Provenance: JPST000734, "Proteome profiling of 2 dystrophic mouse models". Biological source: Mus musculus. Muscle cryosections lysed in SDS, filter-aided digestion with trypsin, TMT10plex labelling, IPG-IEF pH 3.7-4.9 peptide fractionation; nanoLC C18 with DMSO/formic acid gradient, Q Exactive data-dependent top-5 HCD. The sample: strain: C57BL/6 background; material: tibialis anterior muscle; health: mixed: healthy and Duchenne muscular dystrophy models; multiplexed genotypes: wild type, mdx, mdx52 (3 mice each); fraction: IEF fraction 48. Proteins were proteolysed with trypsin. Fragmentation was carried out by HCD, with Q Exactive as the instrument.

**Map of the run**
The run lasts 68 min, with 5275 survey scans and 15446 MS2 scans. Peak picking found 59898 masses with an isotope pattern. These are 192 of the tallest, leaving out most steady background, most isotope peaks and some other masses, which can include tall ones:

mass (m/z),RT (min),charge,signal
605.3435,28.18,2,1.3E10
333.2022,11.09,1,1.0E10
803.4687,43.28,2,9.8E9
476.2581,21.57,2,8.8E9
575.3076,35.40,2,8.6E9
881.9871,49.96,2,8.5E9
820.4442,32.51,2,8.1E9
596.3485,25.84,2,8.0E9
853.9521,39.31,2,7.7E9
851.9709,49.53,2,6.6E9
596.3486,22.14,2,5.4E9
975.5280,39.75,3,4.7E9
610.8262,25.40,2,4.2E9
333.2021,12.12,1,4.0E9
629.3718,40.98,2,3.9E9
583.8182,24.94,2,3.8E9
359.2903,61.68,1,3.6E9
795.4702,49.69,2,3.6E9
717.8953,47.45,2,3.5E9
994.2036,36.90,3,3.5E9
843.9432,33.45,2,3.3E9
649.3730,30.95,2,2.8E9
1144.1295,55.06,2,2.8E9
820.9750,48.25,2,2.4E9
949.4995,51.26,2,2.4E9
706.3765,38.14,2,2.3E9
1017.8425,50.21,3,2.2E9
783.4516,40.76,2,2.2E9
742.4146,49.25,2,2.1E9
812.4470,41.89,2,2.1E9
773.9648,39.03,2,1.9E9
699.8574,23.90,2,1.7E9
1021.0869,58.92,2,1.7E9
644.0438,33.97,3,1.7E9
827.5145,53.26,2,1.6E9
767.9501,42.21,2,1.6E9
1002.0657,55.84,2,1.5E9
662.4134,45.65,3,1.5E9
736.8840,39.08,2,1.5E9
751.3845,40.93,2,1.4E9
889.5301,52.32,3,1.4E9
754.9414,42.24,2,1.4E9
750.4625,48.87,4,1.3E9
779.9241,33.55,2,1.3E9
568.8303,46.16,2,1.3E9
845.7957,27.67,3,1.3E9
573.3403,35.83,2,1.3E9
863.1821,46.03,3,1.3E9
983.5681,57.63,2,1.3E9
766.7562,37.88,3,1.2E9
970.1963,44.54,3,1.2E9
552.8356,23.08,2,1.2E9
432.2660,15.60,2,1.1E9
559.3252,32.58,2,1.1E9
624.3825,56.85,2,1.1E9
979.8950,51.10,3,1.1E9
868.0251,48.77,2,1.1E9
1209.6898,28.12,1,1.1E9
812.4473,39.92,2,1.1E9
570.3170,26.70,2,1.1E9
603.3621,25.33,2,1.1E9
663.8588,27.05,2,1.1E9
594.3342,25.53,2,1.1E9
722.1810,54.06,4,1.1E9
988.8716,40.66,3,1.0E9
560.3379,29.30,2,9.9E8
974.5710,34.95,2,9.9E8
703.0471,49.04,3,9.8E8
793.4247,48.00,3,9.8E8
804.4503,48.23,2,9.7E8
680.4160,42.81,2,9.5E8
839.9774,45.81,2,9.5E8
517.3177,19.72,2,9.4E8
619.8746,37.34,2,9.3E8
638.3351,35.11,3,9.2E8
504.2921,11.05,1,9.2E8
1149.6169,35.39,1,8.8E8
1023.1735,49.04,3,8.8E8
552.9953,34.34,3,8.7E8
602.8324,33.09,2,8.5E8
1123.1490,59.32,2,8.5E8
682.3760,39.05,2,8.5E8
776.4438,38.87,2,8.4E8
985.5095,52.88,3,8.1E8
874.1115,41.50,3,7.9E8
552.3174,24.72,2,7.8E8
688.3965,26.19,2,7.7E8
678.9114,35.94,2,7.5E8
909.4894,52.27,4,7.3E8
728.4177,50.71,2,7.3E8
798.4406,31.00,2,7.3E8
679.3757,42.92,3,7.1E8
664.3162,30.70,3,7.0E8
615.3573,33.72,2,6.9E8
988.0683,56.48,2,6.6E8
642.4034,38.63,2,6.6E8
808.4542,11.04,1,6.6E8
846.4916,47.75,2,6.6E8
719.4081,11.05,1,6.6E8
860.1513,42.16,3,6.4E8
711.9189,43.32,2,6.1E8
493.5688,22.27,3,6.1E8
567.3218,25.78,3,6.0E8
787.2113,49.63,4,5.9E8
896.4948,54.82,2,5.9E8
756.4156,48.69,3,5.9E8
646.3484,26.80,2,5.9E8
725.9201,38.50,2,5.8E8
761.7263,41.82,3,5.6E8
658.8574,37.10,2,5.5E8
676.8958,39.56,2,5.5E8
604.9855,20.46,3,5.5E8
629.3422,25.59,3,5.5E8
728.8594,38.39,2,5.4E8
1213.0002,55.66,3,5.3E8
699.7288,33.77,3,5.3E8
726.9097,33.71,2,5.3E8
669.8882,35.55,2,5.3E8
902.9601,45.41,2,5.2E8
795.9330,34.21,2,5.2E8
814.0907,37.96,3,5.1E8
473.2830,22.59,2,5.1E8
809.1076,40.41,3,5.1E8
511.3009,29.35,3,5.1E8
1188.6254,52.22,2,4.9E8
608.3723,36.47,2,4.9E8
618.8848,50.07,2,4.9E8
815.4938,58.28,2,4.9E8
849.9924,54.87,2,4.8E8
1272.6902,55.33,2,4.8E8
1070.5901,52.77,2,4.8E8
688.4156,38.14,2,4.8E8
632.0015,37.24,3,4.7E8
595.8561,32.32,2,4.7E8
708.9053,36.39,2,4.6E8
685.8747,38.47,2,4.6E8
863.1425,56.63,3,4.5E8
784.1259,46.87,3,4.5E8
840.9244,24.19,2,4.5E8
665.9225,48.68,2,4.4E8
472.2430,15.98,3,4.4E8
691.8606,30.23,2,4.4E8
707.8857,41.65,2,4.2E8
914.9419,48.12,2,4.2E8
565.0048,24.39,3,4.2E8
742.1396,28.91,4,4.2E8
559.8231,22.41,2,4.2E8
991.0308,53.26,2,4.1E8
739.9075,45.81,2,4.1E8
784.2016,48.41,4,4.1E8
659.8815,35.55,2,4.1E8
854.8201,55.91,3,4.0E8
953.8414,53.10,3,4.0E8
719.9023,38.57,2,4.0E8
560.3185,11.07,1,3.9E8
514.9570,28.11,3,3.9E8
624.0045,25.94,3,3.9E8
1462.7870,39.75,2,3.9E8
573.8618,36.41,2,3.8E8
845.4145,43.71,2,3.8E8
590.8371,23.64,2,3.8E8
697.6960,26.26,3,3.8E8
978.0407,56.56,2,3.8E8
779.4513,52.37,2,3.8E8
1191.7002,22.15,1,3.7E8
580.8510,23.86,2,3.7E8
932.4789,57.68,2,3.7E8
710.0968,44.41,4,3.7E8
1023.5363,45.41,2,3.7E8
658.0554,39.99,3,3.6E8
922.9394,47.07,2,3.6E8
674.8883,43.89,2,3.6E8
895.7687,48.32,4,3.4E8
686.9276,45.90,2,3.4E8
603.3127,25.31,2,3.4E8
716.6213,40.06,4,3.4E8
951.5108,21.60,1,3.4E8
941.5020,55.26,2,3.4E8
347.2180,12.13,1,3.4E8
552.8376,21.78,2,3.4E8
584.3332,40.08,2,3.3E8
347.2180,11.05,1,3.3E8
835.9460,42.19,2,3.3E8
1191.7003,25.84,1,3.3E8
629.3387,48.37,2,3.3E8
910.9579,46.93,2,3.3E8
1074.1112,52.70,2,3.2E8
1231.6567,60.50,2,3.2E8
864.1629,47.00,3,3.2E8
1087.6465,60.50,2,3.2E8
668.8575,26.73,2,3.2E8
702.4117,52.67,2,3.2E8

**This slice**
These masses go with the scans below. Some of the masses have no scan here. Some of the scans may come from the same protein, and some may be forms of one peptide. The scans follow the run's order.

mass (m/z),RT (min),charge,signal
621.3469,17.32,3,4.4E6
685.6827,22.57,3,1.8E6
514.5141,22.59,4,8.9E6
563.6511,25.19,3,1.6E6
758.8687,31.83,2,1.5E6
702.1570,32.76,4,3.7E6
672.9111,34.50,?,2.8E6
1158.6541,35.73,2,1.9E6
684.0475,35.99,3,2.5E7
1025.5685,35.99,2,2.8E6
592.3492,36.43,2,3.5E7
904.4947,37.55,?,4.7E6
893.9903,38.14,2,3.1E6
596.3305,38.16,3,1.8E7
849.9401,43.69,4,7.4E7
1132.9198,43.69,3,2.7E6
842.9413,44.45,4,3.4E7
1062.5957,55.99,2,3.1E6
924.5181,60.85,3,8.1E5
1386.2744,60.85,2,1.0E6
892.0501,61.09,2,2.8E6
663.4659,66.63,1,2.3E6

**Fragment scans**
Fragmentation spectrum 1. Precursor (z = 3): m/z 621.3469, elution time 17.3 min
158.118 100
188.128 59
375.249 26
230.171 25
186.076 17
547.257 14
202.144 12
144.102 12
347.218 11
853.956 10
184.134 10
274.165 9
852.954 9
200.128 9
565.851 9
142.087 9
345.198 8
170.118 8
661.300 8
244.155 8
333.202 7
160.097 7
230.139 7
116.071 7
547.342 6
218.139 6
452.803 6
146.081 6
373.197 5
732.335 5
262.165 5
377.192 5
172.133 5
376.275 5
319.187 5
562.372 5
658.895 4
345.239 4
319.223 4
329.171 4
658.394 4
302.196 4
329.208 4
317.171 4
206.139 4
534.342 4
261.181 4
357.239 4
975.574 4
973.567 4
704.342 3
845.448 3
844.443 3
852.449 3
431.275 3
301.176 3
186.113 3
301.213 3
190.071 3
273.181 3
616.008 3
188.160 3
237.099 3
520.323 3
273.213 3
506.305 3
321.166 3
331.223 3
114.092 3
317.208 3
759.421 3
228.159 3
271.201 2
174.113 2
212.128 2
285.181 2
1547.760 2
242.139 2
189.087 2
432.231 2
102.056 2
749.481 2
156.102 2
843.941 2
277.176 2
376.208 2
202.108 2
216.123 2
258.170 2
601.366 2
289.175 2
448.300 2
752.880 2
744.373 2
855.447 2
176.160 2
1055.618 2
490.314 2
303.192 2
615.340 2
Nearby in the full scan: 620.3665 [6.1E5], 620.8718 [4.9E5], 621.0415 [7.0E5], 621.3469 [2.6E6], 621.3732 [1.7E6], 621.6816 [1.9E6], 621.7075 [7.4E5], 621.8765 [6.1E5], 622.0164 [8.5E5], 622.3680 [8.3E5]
Fragment matches: 376.28 [y1 +K[TMT6plex]], 490.31 [y2 +N], 547.34 [y3 +G], 452.80 [y4^2+ +K[TMT6plex]], 565.85 [y6^2+ +PE], 601.37 [y7^2+ +A], 658.39 [y8^2+ +N], 759.42 [y10^2+ +SD], 345.20 [b1 +[TMT6plex]-N[Deamidated]], 432.23 [b2 +S], 547.26 [b3 +D], 661.30 [b4 +N], 732.34 [b5 +A], 704.34 [a5], 615.34 [parent-H2O^3+], 102.06 [imm. E], 230.17 [intact tag], 658.90 [y8^2+ 13C]
Best candidate: [TMT6plex]-N[Deamidated]SDNAPEK[TMT6plex]GNK[TMT6plex]
ID confidence: 90%

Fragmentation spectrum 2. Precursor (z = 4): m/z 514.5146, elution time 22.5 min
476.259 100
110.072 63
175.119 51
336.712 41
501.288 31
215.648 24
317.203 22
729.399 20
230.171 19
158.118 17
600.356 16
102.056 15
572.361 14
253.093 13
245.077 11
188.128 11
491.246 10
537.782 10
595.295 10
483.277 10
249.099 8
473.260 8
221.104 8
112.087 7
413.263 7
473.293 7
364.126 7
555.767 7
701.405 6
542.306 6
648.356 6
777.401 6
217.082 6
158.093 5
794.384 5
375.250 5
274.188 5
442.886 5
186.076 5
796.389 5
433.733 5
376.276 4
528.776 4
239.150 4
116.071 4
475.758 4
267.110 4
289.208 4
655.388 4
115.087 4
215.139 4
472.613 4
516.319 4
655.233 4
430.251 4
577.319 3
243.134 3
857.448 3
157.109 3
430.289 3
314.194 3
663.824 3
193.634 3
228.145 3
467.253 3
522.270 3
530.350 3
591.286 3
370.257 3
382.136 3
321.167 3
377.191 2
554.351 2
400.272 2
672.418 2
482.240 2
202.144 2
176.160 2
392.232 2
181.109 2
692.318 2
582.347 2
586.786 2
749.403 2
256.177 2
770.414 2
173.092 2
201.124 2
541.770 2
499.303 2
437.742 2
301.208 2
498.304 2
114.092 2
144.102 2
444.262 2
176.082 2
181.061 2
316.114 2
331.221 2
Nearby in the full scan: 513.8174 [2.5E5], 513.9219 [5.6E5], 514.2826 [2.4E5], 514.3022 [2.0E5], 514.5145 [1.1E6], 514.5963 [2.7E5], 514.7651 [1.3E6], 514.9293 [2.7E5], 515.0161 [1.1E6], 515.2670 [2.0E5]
Fragment matches: 175.12 [y1 +R], 331.22 [y2 +R], 430.29 [y3 +V], 215.65 [y3^2+], 144.10 [y3^3+], 672.42 [y5 +LE], 336.71 [y5^2+], 437.74 [y7^2+ +SD], 473.26 [y8^2+ +A], 537.78 [y9^2+ +E], 595.30 [y10^2+ +D], 663.82 [y11^2+ +H], 442.89 [y11^3+], 317.20 [b1 +[TMT6plex]-S], 501.29 [b3 +PS], 600.36 [b4 +V], 729.40 [b5 +E], 433.73 [b6^2+ +H], 491.25 [b7^2+ +D], 555.77 [b8^2+ +E], 591.29 [b9^2+ +A], 692.32 [b11^2+ +SD], 157.11 [y1-H2O], 158.09 [y1-NH3], 314.19 [y2-NH3], 413.26 [y3-NH3], 542.31 [y4-NH3], 655.39 [y5-NH3], 770.41 [y6-NH3], 857.45 [y7-NH3], 528.78 [y9-H2O^2+], 586.79 [y10-NH3^2+], 483.28 [b3-H2O], 582.35 [b4-H2O], 482.24 [b7-H2O^2+], 289.21 [a1], 473.29 [a3], 572.36 [a4], 701.41 [a5], 215.14 [internal LE-CO], 217.08 [internal DE-CO], 243.13 [internal LE], 245.08 [internal DE], 249.10 [internal EH-H2O], 253.09 [internal HD], 256.18 [internal VR], 267.11 [internal EH], 316.11 [internal DEA], 364.13 [internal EHD-H2O], 382.14 [internal EHD], 498.30 [internal LEVR], 102.06 [imm. E], 110.07 [imm. H], 112.09 [imm. R-NH3], 230.17 [intact tag]
Best candidate: [TMT6plex]-SPSVEHDEASDLEVRR
ID confidence: 99%

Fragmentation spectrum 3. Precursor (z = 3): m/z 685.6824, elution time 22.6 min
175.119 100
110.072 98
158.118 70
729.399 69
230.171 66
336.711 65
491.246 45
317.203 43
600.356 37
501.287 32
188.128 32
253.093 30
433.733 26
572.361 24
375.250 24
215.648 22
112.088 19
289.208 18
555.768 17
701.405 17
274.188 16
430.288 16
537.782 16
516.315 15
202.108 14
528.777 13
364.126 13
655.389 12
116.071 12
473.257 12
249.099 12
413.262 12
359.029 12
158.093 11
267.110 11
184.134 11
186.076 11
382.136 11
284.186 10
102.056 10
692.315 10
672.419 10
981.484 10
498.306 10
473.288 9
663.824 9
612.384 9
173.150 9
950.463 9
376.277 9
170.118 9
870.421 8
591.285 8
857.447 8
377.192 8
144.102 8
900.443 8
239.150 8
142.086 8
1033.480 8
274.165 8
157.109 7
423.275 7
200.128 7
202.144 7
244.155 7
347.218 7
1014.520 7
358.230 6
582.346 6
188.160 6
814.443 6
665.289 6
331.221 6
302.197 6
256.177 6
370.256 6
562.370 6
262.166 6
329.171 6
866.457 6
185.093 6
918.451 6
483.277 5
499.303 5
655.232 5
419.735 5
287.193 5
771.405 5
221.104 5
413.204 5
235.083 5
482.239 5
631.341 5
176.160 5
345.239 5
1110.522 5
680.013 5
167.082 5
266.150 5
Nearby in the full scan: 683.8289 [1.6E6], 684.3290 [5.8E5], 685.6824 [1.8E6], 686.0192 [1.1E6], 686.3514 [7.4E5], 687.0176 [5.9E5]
The same neutral mass as scan 2, in a different charge state and at about the same time. The peaks in common include that scan's y2, y3, y3^2+, y5, y5^2+, y8^2+, y9^2+ and y11^2+.
Fragment matches: 175.12 [y1 +R], 331.22 [y2 +R], 430.29 [y3 +V], 215.65 [y3^2+], 672.42 [y5 +LE], 336.71 [y5^2+], 473.26 [y8^2+ +ASD], 537.78 [y9^2+ +E], 663.82 [y11^2+ +HD], 317.20 [b1 +[TMT6plex]-S], 501.29 [b3 +PS], 600.36 [b4 +V], 729.40 [b5 +E], 866.46 [b6 +H], 433.73 [b6^2+], 981.48 [b7 +D], 491.25 [b7^2+], 1110.52 [b8 +E], 555.77 [b8^2+], 591.29 [b9^2+ +A], 692.32 [b11^2+ +SD], 157.11 [y1-H2O], 158.09 [y1-NH3], 413.26 [y3-NH3], 655.39 [y5-NH3], 857.45 [y7-NH3], 528.78 [y9-H2O^2+], 483.28 [b3-H2O], 582.35 [b4-H2O], 482.24 [b7-H2O^2+], 289.21 [a1], 473.29 [a3], 572.36 [a4], 701.41 [a5], 680.01 [parent-NH3^3+], 167.08 [internal PS-H2O], 185.09 [internal PS], 249.10 [internal EH-H2O], 253.09 [internal HD], 256.18 [internal VR], 267.11 [internal EH], 364.13 [internal EHD-H2O], 382.14 [internal EHD], 413.20 [internal PSVE], 498.31 [internal LEVR], 665.29 [internal PSVEHD], 102.06 [imm. E], 110.07 [imm. H], 112.09 [imm. R-NH3], 230.17 [intact tag]
Best candidate: [TMT6plex]-SPSVEHDEASDLEVRR
ID confidence: 99%

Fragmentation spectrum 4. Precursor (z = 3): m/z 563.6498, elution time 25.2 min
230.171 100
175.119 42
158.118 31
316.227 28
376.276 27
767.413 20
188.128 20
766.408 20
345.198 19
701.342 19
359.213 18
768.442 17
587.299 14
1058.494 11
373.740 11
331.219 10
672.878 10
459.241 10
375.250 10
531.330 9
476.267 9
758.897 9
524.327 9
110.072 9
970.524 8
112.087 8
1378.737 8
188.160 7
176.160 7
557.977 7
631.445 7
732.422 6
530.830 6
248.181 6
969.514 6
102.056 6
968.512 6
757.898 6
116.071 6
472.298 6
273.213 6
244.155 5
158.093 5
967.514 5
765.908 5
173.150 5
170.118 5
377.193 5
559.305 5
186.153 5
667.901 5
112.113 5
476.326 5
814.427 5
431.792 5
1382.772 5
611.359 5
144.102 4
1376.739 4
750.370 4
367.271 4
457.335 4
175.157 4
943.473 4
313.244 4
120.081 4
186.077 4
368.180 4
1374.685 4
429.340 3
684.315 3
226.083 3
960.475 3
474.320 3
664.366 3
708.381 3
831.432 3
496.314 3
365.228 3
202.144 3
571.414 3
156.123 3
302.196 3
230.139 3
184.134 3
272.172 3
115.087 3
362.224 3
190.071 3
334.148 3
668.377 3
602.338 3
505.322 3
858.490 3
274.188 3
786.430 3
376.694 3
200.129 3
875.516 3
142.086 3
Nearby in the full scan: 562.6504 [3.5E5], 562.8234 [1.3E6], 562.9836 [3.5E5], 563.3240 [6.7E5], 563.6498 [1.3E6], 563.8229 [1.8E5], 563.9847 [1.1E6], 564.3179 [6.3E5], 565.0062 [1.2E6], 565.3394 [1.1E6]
Fragment matches: 175.12 [y1 +R], 274.19 [y2 +V], 631.45 [y3 +K[TMT6plex]], 316.23 [y3^2+], 373.74 [y4^2+ +D], 875.52 [y5 +E], 672.88 [y9^2+], 345.20 [b1 +[TMT6plex]-D], 459.24 [b2 +N], 587.30 [b3 +Q], 701.34 [b4 +N], 814.43 [b5 +L], 943.47 [b6 +E], 1058.49 [b7 +D], 708.38 [b8^2+ +K[TMT6plex]], 158.09 [y1-NH3], 365.23 [y4-NH3^2+], 858.49 [y5-NH3], 664.37 [y9-NH3^2+], 684.32 [b4-NH3], 559.31 [a3], 786.43 [a5], 557.98 [parent-NH3^3+], 602.34 [internal EDK[TMT6plex]], 102.06 [imm. E], 112.09 [imm. R-NH3], 230.17 [intact tag]
Best candidate: [TMT6plex]-DNQNLEDK[TMT6plex]VR
ID confidence: 99%

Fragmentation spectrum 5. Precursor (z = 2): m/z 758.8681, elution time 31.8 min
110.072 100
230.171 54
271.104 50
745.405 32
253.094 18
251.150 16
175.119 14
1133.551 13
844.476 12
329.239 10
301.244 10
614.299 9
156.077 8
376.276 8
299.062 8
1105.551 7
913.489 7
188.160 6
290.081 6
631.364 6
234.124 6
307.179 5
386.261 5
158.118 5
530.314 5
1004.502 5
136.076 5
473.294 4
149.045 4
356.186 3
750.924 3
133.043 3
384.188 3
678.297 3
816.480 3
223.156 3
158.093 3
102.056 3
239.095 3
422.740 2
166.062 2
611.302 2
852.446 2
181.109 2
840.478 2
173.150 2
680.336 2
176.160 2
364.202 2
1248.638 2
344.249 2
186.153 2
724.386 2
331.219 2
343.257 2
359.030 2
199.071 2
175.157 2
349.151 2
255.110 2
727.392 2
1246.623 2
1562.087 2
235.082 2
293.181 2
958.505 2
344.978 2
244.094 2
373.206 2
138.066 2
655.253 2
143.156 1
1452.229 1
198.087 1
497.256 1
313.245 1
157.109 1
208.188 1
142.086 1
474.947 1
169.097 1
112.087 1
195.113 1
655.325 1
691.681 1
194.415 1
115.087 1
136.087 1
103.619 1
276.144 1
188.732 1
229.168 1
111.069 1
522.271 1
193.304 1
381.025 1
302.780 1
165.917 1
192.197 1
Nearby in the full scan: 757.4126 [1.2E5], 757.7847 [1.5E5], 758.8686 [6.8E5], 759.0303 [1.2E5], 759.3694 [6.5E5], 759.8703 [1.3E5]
Fragment matches: 271.10 [y2 +HD], 384.19 [y3 +L], 329.24 [b1 +[TMT6plex]-V], 386.26 [b2 +G], 473.29 [b3 +S], 530.31 [b4 +G], 631.36 [b5 +T], 745.41 [b6 +N], 844.48 [b7 +V], 1004.50 [b8 +C[Carbamidomethyl]], 1133.55 [b9 +E], 1246.62 [b10 +L], 253.09 [y2-H2O], 655.25 [y5-H2O], 727.39 [b6-H2O], 301.24 [a1], 816.48 [a7], 1105.55 [a9], 223.16 [internal LH-CO], 251.15 [internal LH], 290.08 [internal C[Carbamidomethyl]E], 102.06 [imm. E], 110.07 [imm. H], 133.04 [imm. C(cam)], 230.17 [intact tag]
Best candidate: [TMT6plex]-VGSGTNVC[Carbamidomethyl]ELHD
ID confidence: 99%

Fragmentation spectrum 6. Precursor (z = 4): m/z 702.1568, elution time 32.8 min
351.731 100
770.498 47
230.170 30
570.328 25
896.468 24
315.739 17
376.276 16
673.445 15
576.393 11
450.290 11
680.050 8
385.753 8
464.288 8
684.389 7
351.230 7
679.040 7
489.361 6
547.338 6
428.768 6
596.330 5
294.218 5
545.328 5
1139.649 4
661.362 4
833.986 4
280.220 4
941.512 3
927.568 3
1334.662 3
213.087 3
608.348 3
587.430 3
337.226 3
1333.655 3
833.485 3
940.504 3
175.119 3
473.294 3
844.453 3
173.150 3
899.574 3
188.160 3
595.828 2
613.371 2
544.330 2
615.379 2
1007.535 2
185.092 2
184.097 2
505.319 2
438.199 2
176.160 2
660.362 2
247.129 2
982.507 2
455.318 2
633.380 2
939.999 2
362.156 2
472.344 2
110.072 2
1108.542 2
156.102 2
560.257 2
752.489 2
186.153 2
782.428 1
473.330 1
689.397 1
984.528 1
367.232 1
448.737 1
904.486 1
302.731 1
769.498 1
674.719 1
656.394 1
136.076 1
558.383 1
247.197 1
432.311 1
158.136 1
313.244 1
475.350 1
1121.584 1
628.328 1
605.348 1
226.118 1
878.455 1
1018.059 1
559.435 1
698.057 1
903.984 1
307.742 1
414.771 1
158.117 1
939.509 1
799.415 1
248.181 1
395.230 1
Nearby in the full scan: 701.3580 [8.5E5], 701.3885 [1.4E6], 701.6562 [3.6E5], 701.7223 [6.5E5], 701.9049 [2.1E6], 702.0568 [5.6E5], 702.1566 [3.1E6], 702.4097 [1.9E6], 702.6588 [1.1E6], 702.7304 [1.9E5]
Fragment matches: 376.28 [y1 +K[TMT6plex]], 489.36 [y2 +L], 576.39 [y3 +S], 673.45 [y4 +P], 337.23 [y4^2+], 770.50 [y5 +P], 385.75 [y5^2+], 833.49 [y11^2+], 587.43 [b1 +[TMT6plex]-K[TMT6plex]], 294.22 [b1^2+], 351.73 [b2^2+ +D], 428.77 [b4^2+ +PG], 927.57 [b5 +A], 464.29 [b5^2+], 1139.65 [b7 +PD], 570.33 [b7^2+], 608.35 [b11^3+], 1018.06 [b13^2+ +PD], 679.04 [b13^3+], 558.38 [y3-H2O], 752.49 [y5-H2O], 559.44 [a1], 899.57 [a5], 185.09 [internal PS], 213.09 [internal DP], 226.12 [internal PGA], 395.23 [internal PPSL], 438.20 [internal PGAPD], 455.32 [internal PK[TMT6plex]], 473.29 [internal K[TMT6plex]N[Deamidated]], 684.39 [internal PK[TMT6plex]N[Deamidated]N], 782.43 [internal PDPK[TMT6plex]N[Deamidated]], 896.47 [internal PDPK[TMT6plex]N[Deamidated]N], 230.17 [intact tag], 833.99 [y11^2+ 13C]
Best candidate: [TMT6plex]-K[TMT6plex]DPGAPDPK[TMT6plex]N[Deamidated]NPDPPSLK[TMT6plex] picked at isotope +1
ID confidence: 55%
Also possible: [TMT6plex]-K[TMT6plex]DPGAPDPK[TMT6plex]NN[Deamidated]PDPPSLK[TMT6plex] picked at isotope +1 35%

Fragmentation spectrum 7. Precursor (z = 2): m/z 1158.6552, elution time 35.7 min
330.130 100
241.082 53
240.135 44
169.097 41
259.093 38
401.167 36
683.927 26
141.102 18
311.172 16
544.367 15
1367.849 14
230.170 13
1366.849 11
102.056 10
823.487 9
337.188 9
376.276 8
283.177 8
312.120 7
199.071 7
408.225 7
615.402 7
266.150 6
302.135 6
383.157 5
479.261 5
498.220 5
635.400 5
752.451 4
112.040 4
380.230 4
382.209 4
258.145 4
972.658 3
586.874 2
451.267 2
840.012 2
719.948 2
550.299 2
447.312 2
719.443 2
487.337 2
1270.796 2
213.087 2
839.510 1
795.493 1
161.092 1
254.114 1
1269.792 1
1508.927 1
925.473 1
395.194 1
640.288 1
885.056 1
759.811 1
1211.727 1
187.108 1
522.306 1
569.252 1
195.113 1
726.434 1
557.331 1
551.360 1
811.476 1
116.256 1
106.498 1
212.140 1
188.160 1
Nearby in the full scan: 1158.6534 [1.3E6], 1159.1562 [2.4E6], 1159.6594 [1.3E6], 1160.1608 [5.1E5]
Fragment matches: 376.28 [y1 +K[TMT6plex]], 447.31 [y2 +A], 544.37 [y3 +P], 615.40 [y4 +A], 972.66 [y5 +K[TMT6plex]], 1269.79 [y8 +PAE], 1366.85 [y9 +P], 719.44 [y10^2+ +A], 1508.93 [y11 +A], 259.09 [b2 +[Acetyl]-SE], 330.13 [b3 +A], 401.17 [b4 +A], 498.22 [b5 +P], 569.25 [b6 +A], 640.29 [b7 +A], 241.08 [b2-H2O], 312.12 [b3-H2O], 383.16 [b4-H2O], 102.06 [a1], 302.14 [a3], 141.10 [internal AP-CO], 169.10 [internal AP], 195.11 [internal PP], 240.14 [internal AAP], 266.15 [internal APP], 311.17 [internal AAPA], 337.19 [internal PAAP], 395.19 [internal PPAE], 408.23 [internal PAAPA], 479.26 [internal PAAPAA], 726.43 [internal PAEK[TMT6plex]A], 752.45 [internal PPAEK[TMT6plex]], 823.49 [internal PPAEK[TMT6plex]A], 230.17 [intact tag], 719.95 [y10^2+ 13C], 1270.80 [y8 13C], 1367.85 [y9 13C]
Best candidate: [Acetyl]-SEAAPAAPAAAPPAEK[TMT6plex]APAK[TMT6plex]
ID confidence: 99%

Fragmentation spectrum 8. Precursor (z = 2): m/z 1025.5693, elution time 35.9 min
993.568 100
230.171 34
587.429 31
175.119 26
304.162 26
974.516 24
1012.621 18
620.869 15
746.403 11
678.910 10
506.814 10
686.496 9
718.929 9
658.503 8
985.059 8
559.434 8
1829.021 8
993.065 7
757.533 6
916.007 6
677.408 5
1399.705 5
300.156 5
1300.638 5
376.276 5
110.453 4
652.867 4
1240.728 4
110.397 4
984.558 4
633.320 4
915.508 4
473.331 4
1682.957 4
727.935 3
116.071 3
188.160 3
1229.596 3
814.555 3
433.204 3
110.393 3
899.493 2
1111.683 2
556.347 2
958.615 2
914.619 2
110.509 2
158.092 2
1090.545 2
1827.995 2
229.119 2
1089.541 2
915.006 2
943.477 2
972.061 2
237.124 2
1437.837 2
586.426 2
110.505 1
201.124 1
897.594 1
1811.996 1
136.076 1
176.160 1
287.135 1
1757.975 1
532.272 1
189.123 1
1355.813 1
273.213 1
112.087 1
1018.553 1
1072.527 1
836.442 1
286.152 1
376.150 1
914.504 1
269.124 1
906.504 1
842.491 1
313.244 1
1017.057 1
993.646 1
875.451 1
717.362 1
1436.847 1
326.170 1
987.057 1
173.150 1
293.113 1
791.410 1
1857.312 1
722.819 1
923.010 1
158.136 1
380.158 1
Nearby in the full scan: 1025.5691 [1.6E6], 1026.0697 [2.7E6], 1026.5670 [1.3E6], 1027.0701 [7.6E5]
Fragment matches: 175.12 [y1 +R], 304.16 [y2 +E], 433.20 [y3 +E], 532.27 [y4 +V], 633.32 [y5 +T], 746.40 [y6 +L], 875.45 [y7 +E], 974.52 [y8 +V], 1089.54 [y9 +D], 587.43 [b1 +[TMT6plex]-K[TMT6plex]], 686.50 [b2 +V], 757.53 [b3 +A], 814.56 [b4 +G], 652.87 [b8^2+], 158.09 [y1-NH3], 286.15 [y2-H2O], 287.14 [y2-NH3], 1229.60 [y11-CH4SO], 1300.64 [y12-CH4SO], 1399.71 [y13-CH4SO], 897.59 [b5-CH4SO], 1012.62 [b6-CH4SO], 1111.68 [b7-CH4SO], 1240.73 [b8-CH4SO], 559.43 [a1], 658.50 [a2], 993.57 [parent-CH4SO^2+], 1017.06 [parent-NH3^2+], 112.09 [imm. R-NH3], 230.17 [intact tag], 1090.55 [y9 13C]
Best candidate: [TMT6plex]-K[TMT6plex]VAGM[Oxidation]DVELTVEER
ID confidence: 99%

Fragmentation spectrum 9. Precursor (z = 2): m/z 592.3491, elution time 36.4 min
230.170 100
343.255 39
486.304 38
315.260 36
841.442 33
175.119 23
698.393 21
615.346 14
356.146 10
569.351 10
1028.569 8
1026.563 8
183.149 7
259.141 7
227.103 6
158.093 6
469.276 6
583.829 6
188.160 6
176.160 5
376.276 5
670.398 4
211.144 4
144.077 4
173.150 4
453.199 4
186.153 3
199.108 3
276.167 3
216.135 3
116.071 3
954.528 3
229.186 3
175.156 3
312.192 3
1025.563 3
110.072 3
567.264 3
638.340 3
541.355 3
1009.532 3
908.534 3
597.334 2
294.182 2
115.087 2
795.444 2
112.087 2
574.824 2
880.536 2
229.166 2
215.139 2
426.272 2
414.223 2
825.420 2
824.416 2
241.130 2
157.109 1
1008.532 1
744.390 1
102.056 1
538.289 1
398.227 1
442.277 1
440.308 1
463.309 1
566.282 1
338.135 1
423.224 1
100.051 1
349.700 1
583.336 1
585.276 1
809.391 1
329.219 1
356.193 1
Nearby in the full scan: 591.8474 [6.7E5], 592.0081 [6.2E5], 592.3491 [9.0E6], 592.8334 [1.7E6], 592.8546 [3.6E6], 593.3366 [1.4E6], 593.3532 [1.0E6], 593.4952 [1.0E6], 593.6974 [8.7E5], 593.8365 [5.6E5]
Fragment matches: 175.12 [y1 +R], 276.17 [y2 +T], 486.30 [y4 +PI], 615.35 [y5 +E], 744.39 [y6 +E], 841.44 [y7 +P], 343.26 [b1 +[TMT6plex]-L], 440.31 [b2 +P], 569.35 [b3 +E], 698.39 [b4 +E], 795.44 [b5 +P], 908.53 [b6 +I], 157.11 [y1-H2O], 158.09 [y1-NH3], 259.14 [y2-NH3], 469.28 [y4-NH3], 597.33 [y5-H2O], 824.42 [y7-NH3], 315.26 [a1], 541.36 [a3], 670.40 [a4], 880.54 [a6], 183.15 [internal PI-CO], 199.11 [internal PE-CO], 211.14 [internal PI], 215.14 [internal IT], 227.10 [internal PE], 294.18 [internal PIT-H2O], 312.19 [internal PIT], 338.14 [internal PEE-H2O], 356.15 [internal PEE], 453.20 [internal PEEP], 566.28 [internal PEEPI], 102.06 [imm. E], 112.09 [imm. R-NH3], 230.17 [intact tag], 825.42 [y7-NH3 13C]
Best candidate: [TMT6plex]-LPEEPITR
ID confidence: 99%

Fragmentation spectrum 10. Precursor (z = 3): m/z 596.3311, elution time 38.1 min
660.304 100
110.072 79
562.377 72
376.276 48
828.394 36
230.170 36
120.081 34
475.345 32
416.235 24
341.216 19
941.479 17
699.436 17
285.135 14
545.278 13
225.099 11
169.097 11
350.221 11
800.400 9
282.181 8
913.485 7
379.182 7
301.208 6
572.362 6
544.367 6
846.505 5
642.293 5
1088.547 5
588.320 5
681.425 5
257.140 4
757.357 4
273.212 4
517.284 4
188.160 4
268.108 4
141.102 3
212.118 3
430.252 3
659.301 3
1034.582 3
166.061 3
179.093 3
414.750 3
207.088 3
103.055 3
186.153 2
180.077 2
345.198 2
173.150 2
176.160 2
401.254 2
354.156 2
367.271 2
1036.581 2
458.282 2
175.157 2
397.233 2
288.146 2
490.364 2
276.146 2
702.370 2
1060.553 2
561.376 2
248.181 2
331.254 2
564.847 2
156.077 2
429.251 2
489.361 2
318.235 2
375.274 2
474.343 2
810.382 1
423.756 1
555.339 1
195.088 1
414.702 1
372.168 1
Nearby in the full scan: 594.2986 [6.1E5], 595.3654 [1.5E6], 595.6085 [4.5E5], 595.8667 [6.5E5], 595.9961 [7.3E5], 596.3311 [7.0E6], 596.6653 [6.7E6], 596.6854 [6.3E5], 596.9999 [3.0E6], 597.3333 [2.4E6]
Fragment matches: 376.28 [y1 +K[TMT6plex]], 475.35 [y2 +V], 562.38 [y3 +S], 699.44 [y4 +H], 350.22 [y4^2+], 846.51 [y5 +F], 423.76 [y5^2+], 301.21 [b1 +[TMT6plex]-A], 416.24 [b2 +D], 545.28 [b3 +E], 660.30 [b4 +D], 757.36 [b5 +P], 828.39 [b6 +A], 941.48 [b7 +L], 1088.55 [b8 +F], 544.37 [y3-H2O], 681.43 [y4-H2O], 341.22 [y4-H2O^2+], 414.75 [y5-H2O^2+], 555.34 [y8-H2O^2+], 642.29 [b4-H2O], 810.38 [b6-H2O], 273.21 [a1], 517.28 [a3], 800.40 [a6], 913.49 [a7], 1060.55 [a8], 141.10 [internal PA-CO], 169.10 [internal PA], 207.09 [internal HS-H2O], 225.10 [internal HS], 257.14 [internal FH-CO], 282.18 [internal PAL], 285.14 [internal FH], 354.16 [internal FHS-H2O], 372.17 [internal FHS], 429.25 [internal PALF], 110.07 [imm. H], 120.08 [imm. F], 230.17 [intact tag]
Best candidate: [TMT6plex]-ADEDPALFHSVK[TMT6plex]
ID confidence: 99%

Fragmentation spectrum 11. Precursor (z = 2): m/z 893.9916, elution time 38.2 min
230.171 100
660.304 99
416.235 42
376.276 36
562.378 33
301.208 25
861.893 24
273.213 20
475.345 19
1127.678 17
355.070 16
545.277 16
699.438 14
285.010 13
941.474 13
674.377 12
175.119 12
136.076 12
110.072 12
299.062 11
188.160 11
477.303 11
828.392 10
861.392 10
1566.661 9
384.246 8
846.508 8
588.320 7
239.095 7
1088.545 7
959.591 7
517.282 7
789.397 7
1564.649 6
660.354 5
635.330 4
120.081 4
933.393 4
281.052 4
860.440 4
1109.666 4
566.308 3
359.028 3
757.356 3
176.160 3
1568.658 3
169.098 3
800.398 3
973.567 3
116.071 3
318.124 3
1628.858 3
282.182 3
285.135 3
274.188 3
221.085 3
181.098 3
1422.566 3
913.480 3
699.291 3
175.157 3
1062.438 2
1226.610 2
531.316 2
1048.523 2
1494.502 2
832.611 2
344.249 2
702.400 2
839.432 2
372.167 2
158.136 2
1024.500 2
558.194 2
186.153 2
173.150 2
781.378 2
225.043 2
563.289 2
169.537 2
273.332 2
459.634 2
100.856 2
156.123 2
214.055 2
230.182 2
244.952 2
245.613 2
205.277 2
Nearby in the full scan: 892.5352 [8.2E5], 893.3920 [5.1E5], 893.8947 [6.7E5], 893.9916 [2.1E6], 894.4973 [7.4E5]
The same neutral mass as scan 10, in a different charge state and at about the same time. The peaks in common include scan 10's b6, b7, b8, y1, y2, y3, y4 and y5.
Fragment matches: 376.28 [y1 +K[TMT6plex]], 475.35 [y2 +V], 562.38 [y3 +S], 699.44 [y4 +H], 846.51 [y5 +F], 959.59 [y6 +L], 1127.68 [y8 +PA], 301.21 [b1 +[TMT6plex]-A], 416.24 [b2 +D], 545.28 [b3 +E], 660.30 [b4 +D], 757.36 [b5 +P], 828.39 [b6 +A], 941.47 [b7 +L], 1088.55 [b8 +F], 1109.67 [y8-H2O], 273.21 [a1], 517.28 [a3], 800.40 [a6], 913.48 [a7], 169.10 [internal PA], 282.18 [internal PAL], 285.14 [internal FH], 372.17 [internal FHS], 566.31 [internal PALFH], 110.07 [imm. H], 120.08 [imm. F], 230.17 [intact tag]
Best candidate: [TMT6plex]-ADEDPALFHSVK[TMT6plex]
ID confidence: 99%

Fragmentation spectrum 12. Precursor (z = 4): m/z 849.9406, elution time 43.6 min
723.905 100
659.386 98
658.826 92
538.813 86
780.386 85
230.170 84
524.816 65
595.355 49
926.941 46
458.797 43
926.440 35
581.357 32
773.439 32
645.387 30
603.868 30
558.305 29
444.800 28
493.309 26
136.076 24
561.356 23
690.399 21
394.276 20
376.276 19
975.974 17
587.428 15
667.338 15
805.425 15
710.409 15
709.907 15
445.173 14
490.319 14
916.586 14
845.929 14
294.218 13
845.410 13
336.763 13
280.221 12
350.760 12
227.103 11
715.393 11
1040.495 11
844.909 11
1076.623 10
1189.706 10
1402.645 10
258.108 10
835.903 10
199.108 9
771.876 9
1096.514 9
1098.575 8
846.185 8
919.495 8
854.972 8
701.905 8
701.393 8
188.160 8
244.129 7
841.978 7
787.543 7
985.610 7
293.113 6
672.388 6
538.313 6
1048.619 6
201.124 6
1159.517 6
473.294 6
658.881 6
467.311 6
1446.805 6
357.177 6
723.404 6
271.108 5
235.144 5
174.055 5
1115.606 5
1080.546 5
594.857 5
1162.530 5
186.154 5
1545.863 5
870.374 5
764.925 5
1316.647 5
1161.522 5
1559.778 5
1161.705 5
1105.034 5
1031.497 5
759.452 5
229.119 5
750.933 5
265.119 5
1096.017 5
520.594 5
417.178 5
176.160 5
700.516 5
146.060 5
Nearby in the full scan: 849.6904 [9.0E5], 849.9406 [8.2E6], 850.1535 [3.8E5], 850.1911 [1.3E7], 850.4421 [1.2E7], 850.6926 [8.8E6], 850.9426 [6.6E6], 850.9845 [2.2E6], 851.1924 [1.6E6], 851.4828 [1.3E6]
Fragment matches: 376.28 [y1 +K[TMT6plex]], 490.32 [y2 +N], 561.36 [y3 +A], 690.40 [y4 +E], 805.43 [y5 +D], 1115.61 [y8 +PGR], 558.31 [y8^2+], 667.34 [y9^2+ +W[Dioxidation]], 1559.78 [y11 +PE], 780.39 [y11^2+], 520.59 [y11^3+], 844.91 [y12^2+ +E], 926.44 [y13^2+ +Y], 975.97 [y14^2+ +V], 1040.50 [y15^2+ +E], 587.43 [b1 +[TMT6plex]-K[TMT6plex]], 294.22 [b1^2+], 700.52 [b2 +L], 350.76 [b2^2+], 787.54 [b3 +S], 394.28 [b3^2+], 916.59 [b4 +E], 458.80 [b4^2+], 1076.62 [b5 +C[Carbamidomethyl]], 538.81 [b5^2+], 1189.71 [b6 +L], 595.36 [b6^2+], 659.39 [b7^2+ +Q], 1446.81 [b8 +E], 723.91 [b8^2+], 1545.86 [b9 +V], 773.44 [b9^2+], 854.97 [b10^2+ +Y], 919.50 [b11^2+ +E], 473.29 [y2-NH3], 672.39 [y4-H2O], 1098.58 [y8-NH3], 1316.65 [y9-NH3], 658.83 [y9-NH3^2+], 771.88 [y11-NH3^2+], 835.90 [y12-H2O^2+], 1031.50 [y15-H2O^2+], 1096.02 [y16-NH3^2+], 715.39 [b8-NH3^2+], 764.93 [b9-NH3^2+], 1048.62 [a5], 1161.71 [a6], 199.11 [internal EP-CO], 201.12 [internal LS], 227.10 [internal EP], 229.12 [internal EV], 258.11 [internal QE], 265.12 [internal YE-CO], 293.11 [internal YE], 357.18 [internal QEV], 445.17 [internal PEW[Dioxidation]], 136.08 [imm. Y], 230.17 [intact tag], 845.41 [y12^2+ 13C], 926.94 [y13^2+ 13C], 1096.51 [y16-NH3^2+ 13C]
Best candidate: [TMT6plex]-K[TMT6plex]LSEC[Carbamidomethyl]LQEVYEPEW[Dioxidation]PGRDEANK[TMT6plex]
ID confidence: 90%

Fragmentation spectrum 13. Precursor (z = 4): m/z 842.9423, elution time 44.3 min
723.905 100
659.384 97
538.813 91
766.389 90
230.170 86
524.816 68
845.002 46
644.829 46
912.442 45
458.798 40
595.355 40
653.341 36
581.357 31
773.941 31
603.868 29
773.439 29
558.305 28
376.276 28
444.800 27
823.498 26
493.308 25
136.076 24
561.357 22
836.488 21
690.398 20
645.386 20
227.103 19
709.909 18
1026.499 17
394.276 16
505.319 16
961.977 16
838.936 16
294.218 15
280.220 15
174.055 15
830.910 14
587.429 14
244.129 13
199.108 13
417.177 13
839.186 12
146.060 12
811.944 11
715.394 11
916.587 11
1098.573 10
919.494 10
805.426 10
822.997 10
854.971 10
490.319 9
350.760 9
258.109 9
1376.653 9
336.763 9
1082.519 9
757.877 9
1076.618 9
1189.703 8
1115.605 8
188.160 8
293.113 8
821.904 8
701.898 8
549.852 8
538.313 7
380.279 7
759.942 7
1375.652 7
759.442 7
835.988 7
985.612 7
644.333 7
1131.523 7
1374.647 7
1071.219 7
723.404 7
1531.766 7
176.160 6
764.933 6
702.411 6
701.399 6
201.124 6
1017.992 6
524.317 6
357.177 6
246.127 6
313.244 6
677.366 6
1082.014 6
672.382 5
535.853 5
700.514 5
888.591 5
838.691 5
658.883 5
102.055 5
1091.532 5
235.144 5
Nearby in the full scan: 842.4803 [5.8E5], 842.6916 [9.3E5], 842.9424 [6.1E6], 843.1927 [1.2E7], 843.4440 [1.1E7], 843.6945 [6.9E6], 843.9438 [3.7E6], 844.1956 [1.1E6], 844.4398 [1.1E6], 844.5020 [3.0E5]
Compared with scan 12, this peptide measures about 27.99 Da lighter. The peaks in common include that scan's b11^2+, y1, y2, y3, y4, y5, y8 and y8^2+. Moved by the same mass, divided by the ion's charge: scan 12's y9^2+ to 653.34, y11 to 1531.77, y11^2+ to 766.39, y12^2+ to 830.91, y13^2+ to 912.44.
Fragment matches: 376.28 [y1 +K[TMT6plex]], 490.32 [y2 +N], 561.36 [y3 +A], 690.40 [y4 +E], 805.43 [y5 +D], 1115.61 [y8 +PGR], 558.31 [y8^2+], 653.34 [y9^2+ +W[Trp->Kynurenin]], 1531.77 [y11 +PE], 766.39 [y11^2+], 830.91 [y12^2+ +E], 912.44 [y13^2+ +Y], 961.98 [y14^2+ +V], 1026.50 [y15^2+ +E], 587.43 [b1 +[TMT6plex]-K[TMT6plex]], 294.22 [b1^2+], 700.51 [b2 +L], 350.76 [b2^2+], 394.28 [b3^2+ +S], 916.59 [b4 +E], 458.80 [b4^2+], 1076.62 [b5 +C[Carbamidomethyl]], 538.81 [b5^2+], 1189.70 [b6 +L], 595.36 [b6^2+], 659.38 [b7^2+ +Q], 723.91 [b8^2+ +E], 773.44 [b9^2+ +V], 854.97 [b10^2+ +Y], 919.49 [b11^2+ +E], 672.38 [y4-H2O], 1098.57 [y8-NH3], 644.33 [y9-H2O^2+], 644.83 [y9-NH3^2+], 757.88 [y11-NH3^2+], 821.90 [y12-H2O^2+], 1017.99 [y15-NH3^2+], 1082.01 [y16-NH3^2+], 715.39 [b8-NH3^2+], 764.93 [b9-NH3^2+], 888.59 [a4], 838.69 [parent-NH3^4+], 199.11 [internal EP-CO], 201.12 [internal LS], 227.10 [internal EP], 258.11 [internal QE], 293.11 [internal YE], 357.18 [internal QEV], 417.18 [internal PEW[Trp->Kynurenin]], 102.06 [imm. E], 136.08 [imm. Y], 230.17 [intact tag], 773.94 [b9^2+ 13C], 838.94 [parent-NH3^4+ 13C], 839.19 [parent-NH3^4+ 13C2], 1082.52 [y16-NH3^2+ 13C]
Best candidate: [TMT6plex]-K[TMT6plex]LSEC[Carbamidomethyl]LQEVYEPEW[Trp->Kynurenin]PGRDEANK[TMT6plex]
ID confidence: 90%

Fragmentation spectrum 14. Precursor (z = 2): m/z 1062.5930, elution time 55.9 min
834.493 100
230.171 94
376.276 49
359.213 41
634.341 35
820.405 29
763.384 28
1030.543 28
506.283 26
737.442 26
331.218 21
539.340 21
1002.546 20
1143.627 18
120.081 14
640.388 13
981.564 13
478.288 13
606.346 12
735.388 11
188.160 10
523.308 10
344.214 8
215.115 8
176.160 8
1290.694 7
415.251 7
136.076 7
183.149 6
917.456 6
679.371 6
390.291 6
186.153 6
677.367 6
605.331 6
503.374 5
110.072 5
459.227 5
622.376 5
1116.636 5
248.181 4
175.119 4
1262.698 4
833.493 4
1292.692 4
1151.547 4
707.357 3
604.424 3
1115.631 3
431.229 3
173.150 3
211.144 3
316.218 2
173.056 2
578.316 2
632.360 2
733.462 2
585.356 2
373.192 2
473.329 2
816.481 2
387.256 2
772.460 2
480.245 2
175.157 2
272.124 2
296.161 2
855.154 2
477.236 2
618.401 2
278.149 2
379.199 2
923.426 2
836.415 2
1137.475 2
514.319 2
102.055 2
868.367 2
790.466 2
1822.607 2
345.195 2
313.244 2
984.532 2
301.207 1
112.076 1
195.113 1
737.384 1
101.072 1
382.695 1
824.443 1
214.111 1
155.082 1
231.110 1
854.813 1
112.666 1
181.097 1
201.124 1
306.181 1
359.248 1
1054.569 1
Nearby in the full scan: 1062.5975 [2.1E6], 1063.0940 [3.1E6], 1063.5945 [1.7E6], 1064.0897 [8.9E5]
Fragment matches: 376.28 [y1 +K[TMT6plex]], 539.34 [y2 +Y], 640.39 [y3 +T], 737.44 [y4 +P], 834.49 [y5 +P], 981.56 [y6 +F], 359.21 [b1 +[TMT6plex]-E], 506.28 [b2 +F], 634.34 [b3 +Q], 763.38 [b4 +E], 820.41 [b5 +G], 917.46 [b6 +P], 1030.54 [b7 +L], 1143.63 [b8 +L], 1290.69 [b9 +F], 359.25 [y1-NH3], 622.38 [y3-H2O], 816.48 [y5-H2O], 331.22 [a1], 478.29 [a2], 606.35 [a3], 735.39 [a4], 1002.55 [a7], 1115.63 [a8], 1262.70 [a9], 155.08 [internal GP], 183.15 [internal PL-CO], 195.11 [internal PP], 211.14 [internal PL], 278.15 [internal PPT-H2O], 296.16 [internal PPT], 459.23 [internal PPTY], 101.07 [imm. Q], 102.06 [imm. E], 120.08 [imm. F], 136.08 [imm. Y], 230.17 [intact tag]
Best candidate: [TMT6plex]-EFQEGPLLFPPTYK[TMT6plex]
ID confidence: 99%

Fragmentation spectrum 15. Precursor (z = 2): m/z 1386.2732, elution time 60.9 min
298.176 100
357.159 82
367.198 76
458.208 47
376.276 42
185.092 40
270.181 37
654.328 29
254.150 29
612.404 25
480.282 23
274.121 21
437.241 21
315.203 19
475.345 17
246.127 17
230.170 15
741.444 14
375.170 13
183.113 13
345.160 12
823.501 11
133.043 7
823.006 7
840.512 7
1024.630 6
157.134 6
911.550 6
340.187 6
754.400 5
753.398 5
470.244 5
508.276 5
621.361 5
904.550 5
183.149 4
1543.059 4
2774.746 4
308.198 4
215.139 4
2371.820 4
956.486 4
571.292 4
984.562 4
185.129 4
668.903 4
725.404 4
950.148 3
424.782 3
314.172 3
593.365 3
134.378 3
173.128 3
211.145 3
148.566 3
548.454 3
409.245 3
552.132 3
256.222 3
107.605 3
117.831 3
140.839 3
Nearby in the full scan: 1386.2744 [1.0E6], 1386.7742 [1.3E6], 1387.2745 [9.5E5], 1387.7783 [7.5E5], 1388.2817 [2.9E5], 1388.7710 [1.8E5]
Fragment matches: 376.28 [y1 +K[TMT6plex]], 475.35 [y2 +V], 612.40 [y3 +H], 741.44 [y4 +E], 840.51 [y5 +V], 911.55 [y6 +A], 1024.63 [y7 +L], 823.01 [y13^2+], 185.09 [b2 +[Acetyl]-AA], 298.18 [b3 +L], 458.21 [b4 +C[Carbamidomethyl]], 571.29 [b5 +L], 956.49 [b9], 654.33 [b6-H2O], 753.40 [b7-H2O], 270.18 [a3], 157.13 [internal AL-CO], 183.15 [internal PL-CO], 185.13 [internal AL], 211.15 [internal PL], 215.14 [internal LT], 246.13 [internal LC[Carbamidomethyl]-CO], 274.12 [internal LC[Carbamidomethyl]], 308.20 [internal PPL], 314.17 [internal LEA], 340.19 [internal PLE], 345.16 [internal ALC[Carbamidomethyl]], 357.16 [internal C[Carbamidomethyl]LT-H2O], 375.17 [internal C[Carbamidomethyl]LT], 437.24 [internal PPLE], 508.28 [internal PPLEA], 621.36 [internal PPLEAL], 133.04 [imm. C(cam)], 230.17 [intact tag], 823.50 [y13^2+ 13C]
Best candidate: [Acetyl]-AALC[Carbamidomethyl]LTVNAGNPPLEALLAVEHVK[TMT6plex]
ID confidence: 99%

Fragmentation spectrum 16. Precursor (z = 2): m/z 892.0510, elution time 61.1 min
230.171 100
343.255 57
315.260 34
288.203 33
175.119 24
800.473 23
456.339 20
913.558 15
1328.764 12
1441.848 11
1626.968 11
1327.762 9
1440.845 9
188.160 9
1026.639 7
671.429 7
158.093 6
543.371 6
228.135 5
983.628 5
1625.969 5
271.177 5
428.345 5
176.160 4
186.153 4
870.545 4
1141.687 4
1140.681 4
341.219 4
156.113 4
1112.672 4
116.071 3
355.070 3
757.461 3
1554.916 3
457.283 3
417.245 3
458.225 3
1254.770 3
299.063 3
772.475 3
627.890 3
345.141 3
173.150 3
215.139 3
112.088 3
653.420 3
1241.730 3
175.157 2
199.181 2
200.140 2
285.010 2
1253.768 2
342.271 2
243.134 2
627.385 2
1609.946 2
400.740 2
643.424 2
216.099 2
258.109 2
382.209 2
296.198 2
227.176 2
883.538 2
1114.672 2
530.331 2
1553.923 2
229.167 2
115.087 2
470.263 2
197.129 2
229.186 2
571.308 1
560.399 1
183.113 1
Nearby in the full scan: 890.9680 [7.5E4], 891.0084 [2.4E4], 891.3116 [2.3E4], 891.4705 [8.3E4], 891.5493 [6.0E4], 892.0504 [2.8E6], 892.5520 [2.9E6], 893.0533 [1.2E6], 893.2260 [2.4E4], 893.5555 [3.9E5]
Fragment matches: 175.12 [y1 +R], 288.20 [y2 +L], 417.25 [y3 +E], 530.33 [y4 +I], 757.46 [y6 +NL], 870.55 [y7 +L], 983.63 [y8 +I], 1112.67 [y9 +E], 1327.76 [y11 +SQ], 1440.85 [y12 +I], 343.26 [b1 +[TMT6plex]-I], 456.34 [b2 +I], 543.37 [b3 +S], 671.43 [b4 +Q], 800.47 [b5 +E], 913.56 [b6 +I], 1026.64 [b7 +L], 1140.68 [b8 +N], 1253.77 [b9 +L], 158.09 [y1-NH3], 271.18 [y2-NH3], 653.42 [b4-H2O], 315.26 [a1], 428.35 [a2], 772.48 [a5], 883.54 [parent-NH3^2+], 199.18 [internal IL-CO], 200.14 [internal LN-CO], 215.14 [internal EI-CO], 216.10 [internal SQ], 227.18 [internal IL], 228.14 [internal LN], 243.13 [internal EI], 258.11 [internal QE], 341.22 [internal ILN], 345.14 [internal SQE], 458.23 [internal ISQE], 470.26 [internal EILN], 112.09 [imm. R-NH3], 230.17 [intact tag], 1141.69 [b8 13C], 1254.77 [b9 13C], 1328.76 [y11 13C], 1441.85 [y12 13C]
Best candidate: [TMT6plex]-IISQEILNLIELR
ID confidence: 99%

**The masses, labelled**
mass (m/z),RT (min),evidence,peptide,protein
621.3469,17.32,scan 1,[TMT6plex]-N[Deamidated]SDNAPEK[TMT6plex]GNK[TMT6plex],a variant or close relative of Bin1
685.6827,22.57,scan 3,[TMT6plex]-SPSVEHDEASDLEVRR,Smtnl2
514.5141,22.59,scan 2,[TMT6plex]-SPSVEHDEASDLEVRR,Smtnl2
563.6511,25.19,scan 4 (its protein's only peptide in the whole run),[TMT6plex]-DNQNLEDK[TMT6plex]VR,Homer2 (rests on one peptide)
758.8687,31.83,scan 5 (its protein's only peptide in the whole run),[TMT6plex]-VGSGTNVC[Carbamidomethyl]ELHD,Iftap (rests on one peptide)
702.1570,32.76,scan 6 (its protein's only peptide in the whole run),[TMT6plex]-K[TMT6plex]DPGAPDPK[TMT6plex]N[Deamidated]NPDPPSLK[TMT6plex] picked at isotope +1 (uncertain),Mylk2 (rests on one peptide)
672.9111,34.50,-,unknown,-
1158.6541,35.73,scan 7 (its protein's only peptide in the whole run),[Acetyl]-SEAAPAAPAAAPPAEK[TMT6plex]APAK[TMT6plex],H1-2 (rests on one peptide)
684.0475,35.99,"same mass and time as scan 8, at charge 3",[TMT6plex]-K[TMT6plex]VAGM[Oxidation]DVELTVEER,Ywhae
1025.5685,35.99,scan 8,[TMT6plex]-K[TMT6plex]VAGM[Oxidation]DVELTVEER,Ywhae
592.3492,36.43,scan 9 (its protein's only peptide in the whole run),[TMT6plex]-LPEEPITR,Mrpl9 (rests on one peptide)
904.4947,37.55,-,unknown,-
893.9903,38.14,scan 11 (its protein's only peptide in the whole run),[TMT6plex]-ADEDPALFHSVK[TMT6plex],Pitpnb (rests on one peptide)
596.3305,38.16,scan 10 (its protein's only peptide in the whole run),[TMT6plex]-ADEDPALFHSVK[TMT6plex],Pitpnb (rests on one peptide)
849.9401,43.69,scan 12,[TMT6plex]-K[TMT6plex]LSEC[Carbamidomethyl]LQEVYEPEW[Dioxidation]PGRDEANK[TMT6plex],Bin1
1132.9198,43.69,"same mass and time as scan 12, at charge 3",[TMT6plex]-K[TMT6plex]LSEC[Carbamidomethyl]LQEVYEPEW[Dioxidation]PGRDEANK[TMT6plex],Bin1
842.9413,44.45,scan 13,[TMT6plex]-K[TMT6plex]LSEC[Carbamidomethyl]LQEVYEPEW[Trp->Kynurenin]PGRDEANK[TMT6plex],Bin1
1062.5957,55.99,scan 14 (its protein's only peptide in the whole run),[TMT6plex]-EFQEGPLLFPPTYK[TMT6plex],Inpp5k (rests on one peptide)
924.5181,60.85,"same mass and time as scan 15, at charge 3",[Acetyl]-AALC[Carbamidomethyl]LTVNAGNPPLEALLAVEHVK[TMT6plex],Eprs1
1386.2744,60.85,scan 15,[Acetyl]-AALC[Carbamidomethyl]LTVNAGNPPLEALLAVEHVK[TMT6plex],Eprs1
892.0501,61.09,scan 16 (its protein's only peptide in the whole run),[TMT6plex]-IISQEILNLIELR,Iigp1 (rests on one peptide)
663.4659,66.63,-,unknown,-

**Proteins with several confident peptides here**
- Scans 1, 12 and 13: 2 peptides of Myc box-dependent-interacting protein 1 (Bin1, O08539) or of its close relatives.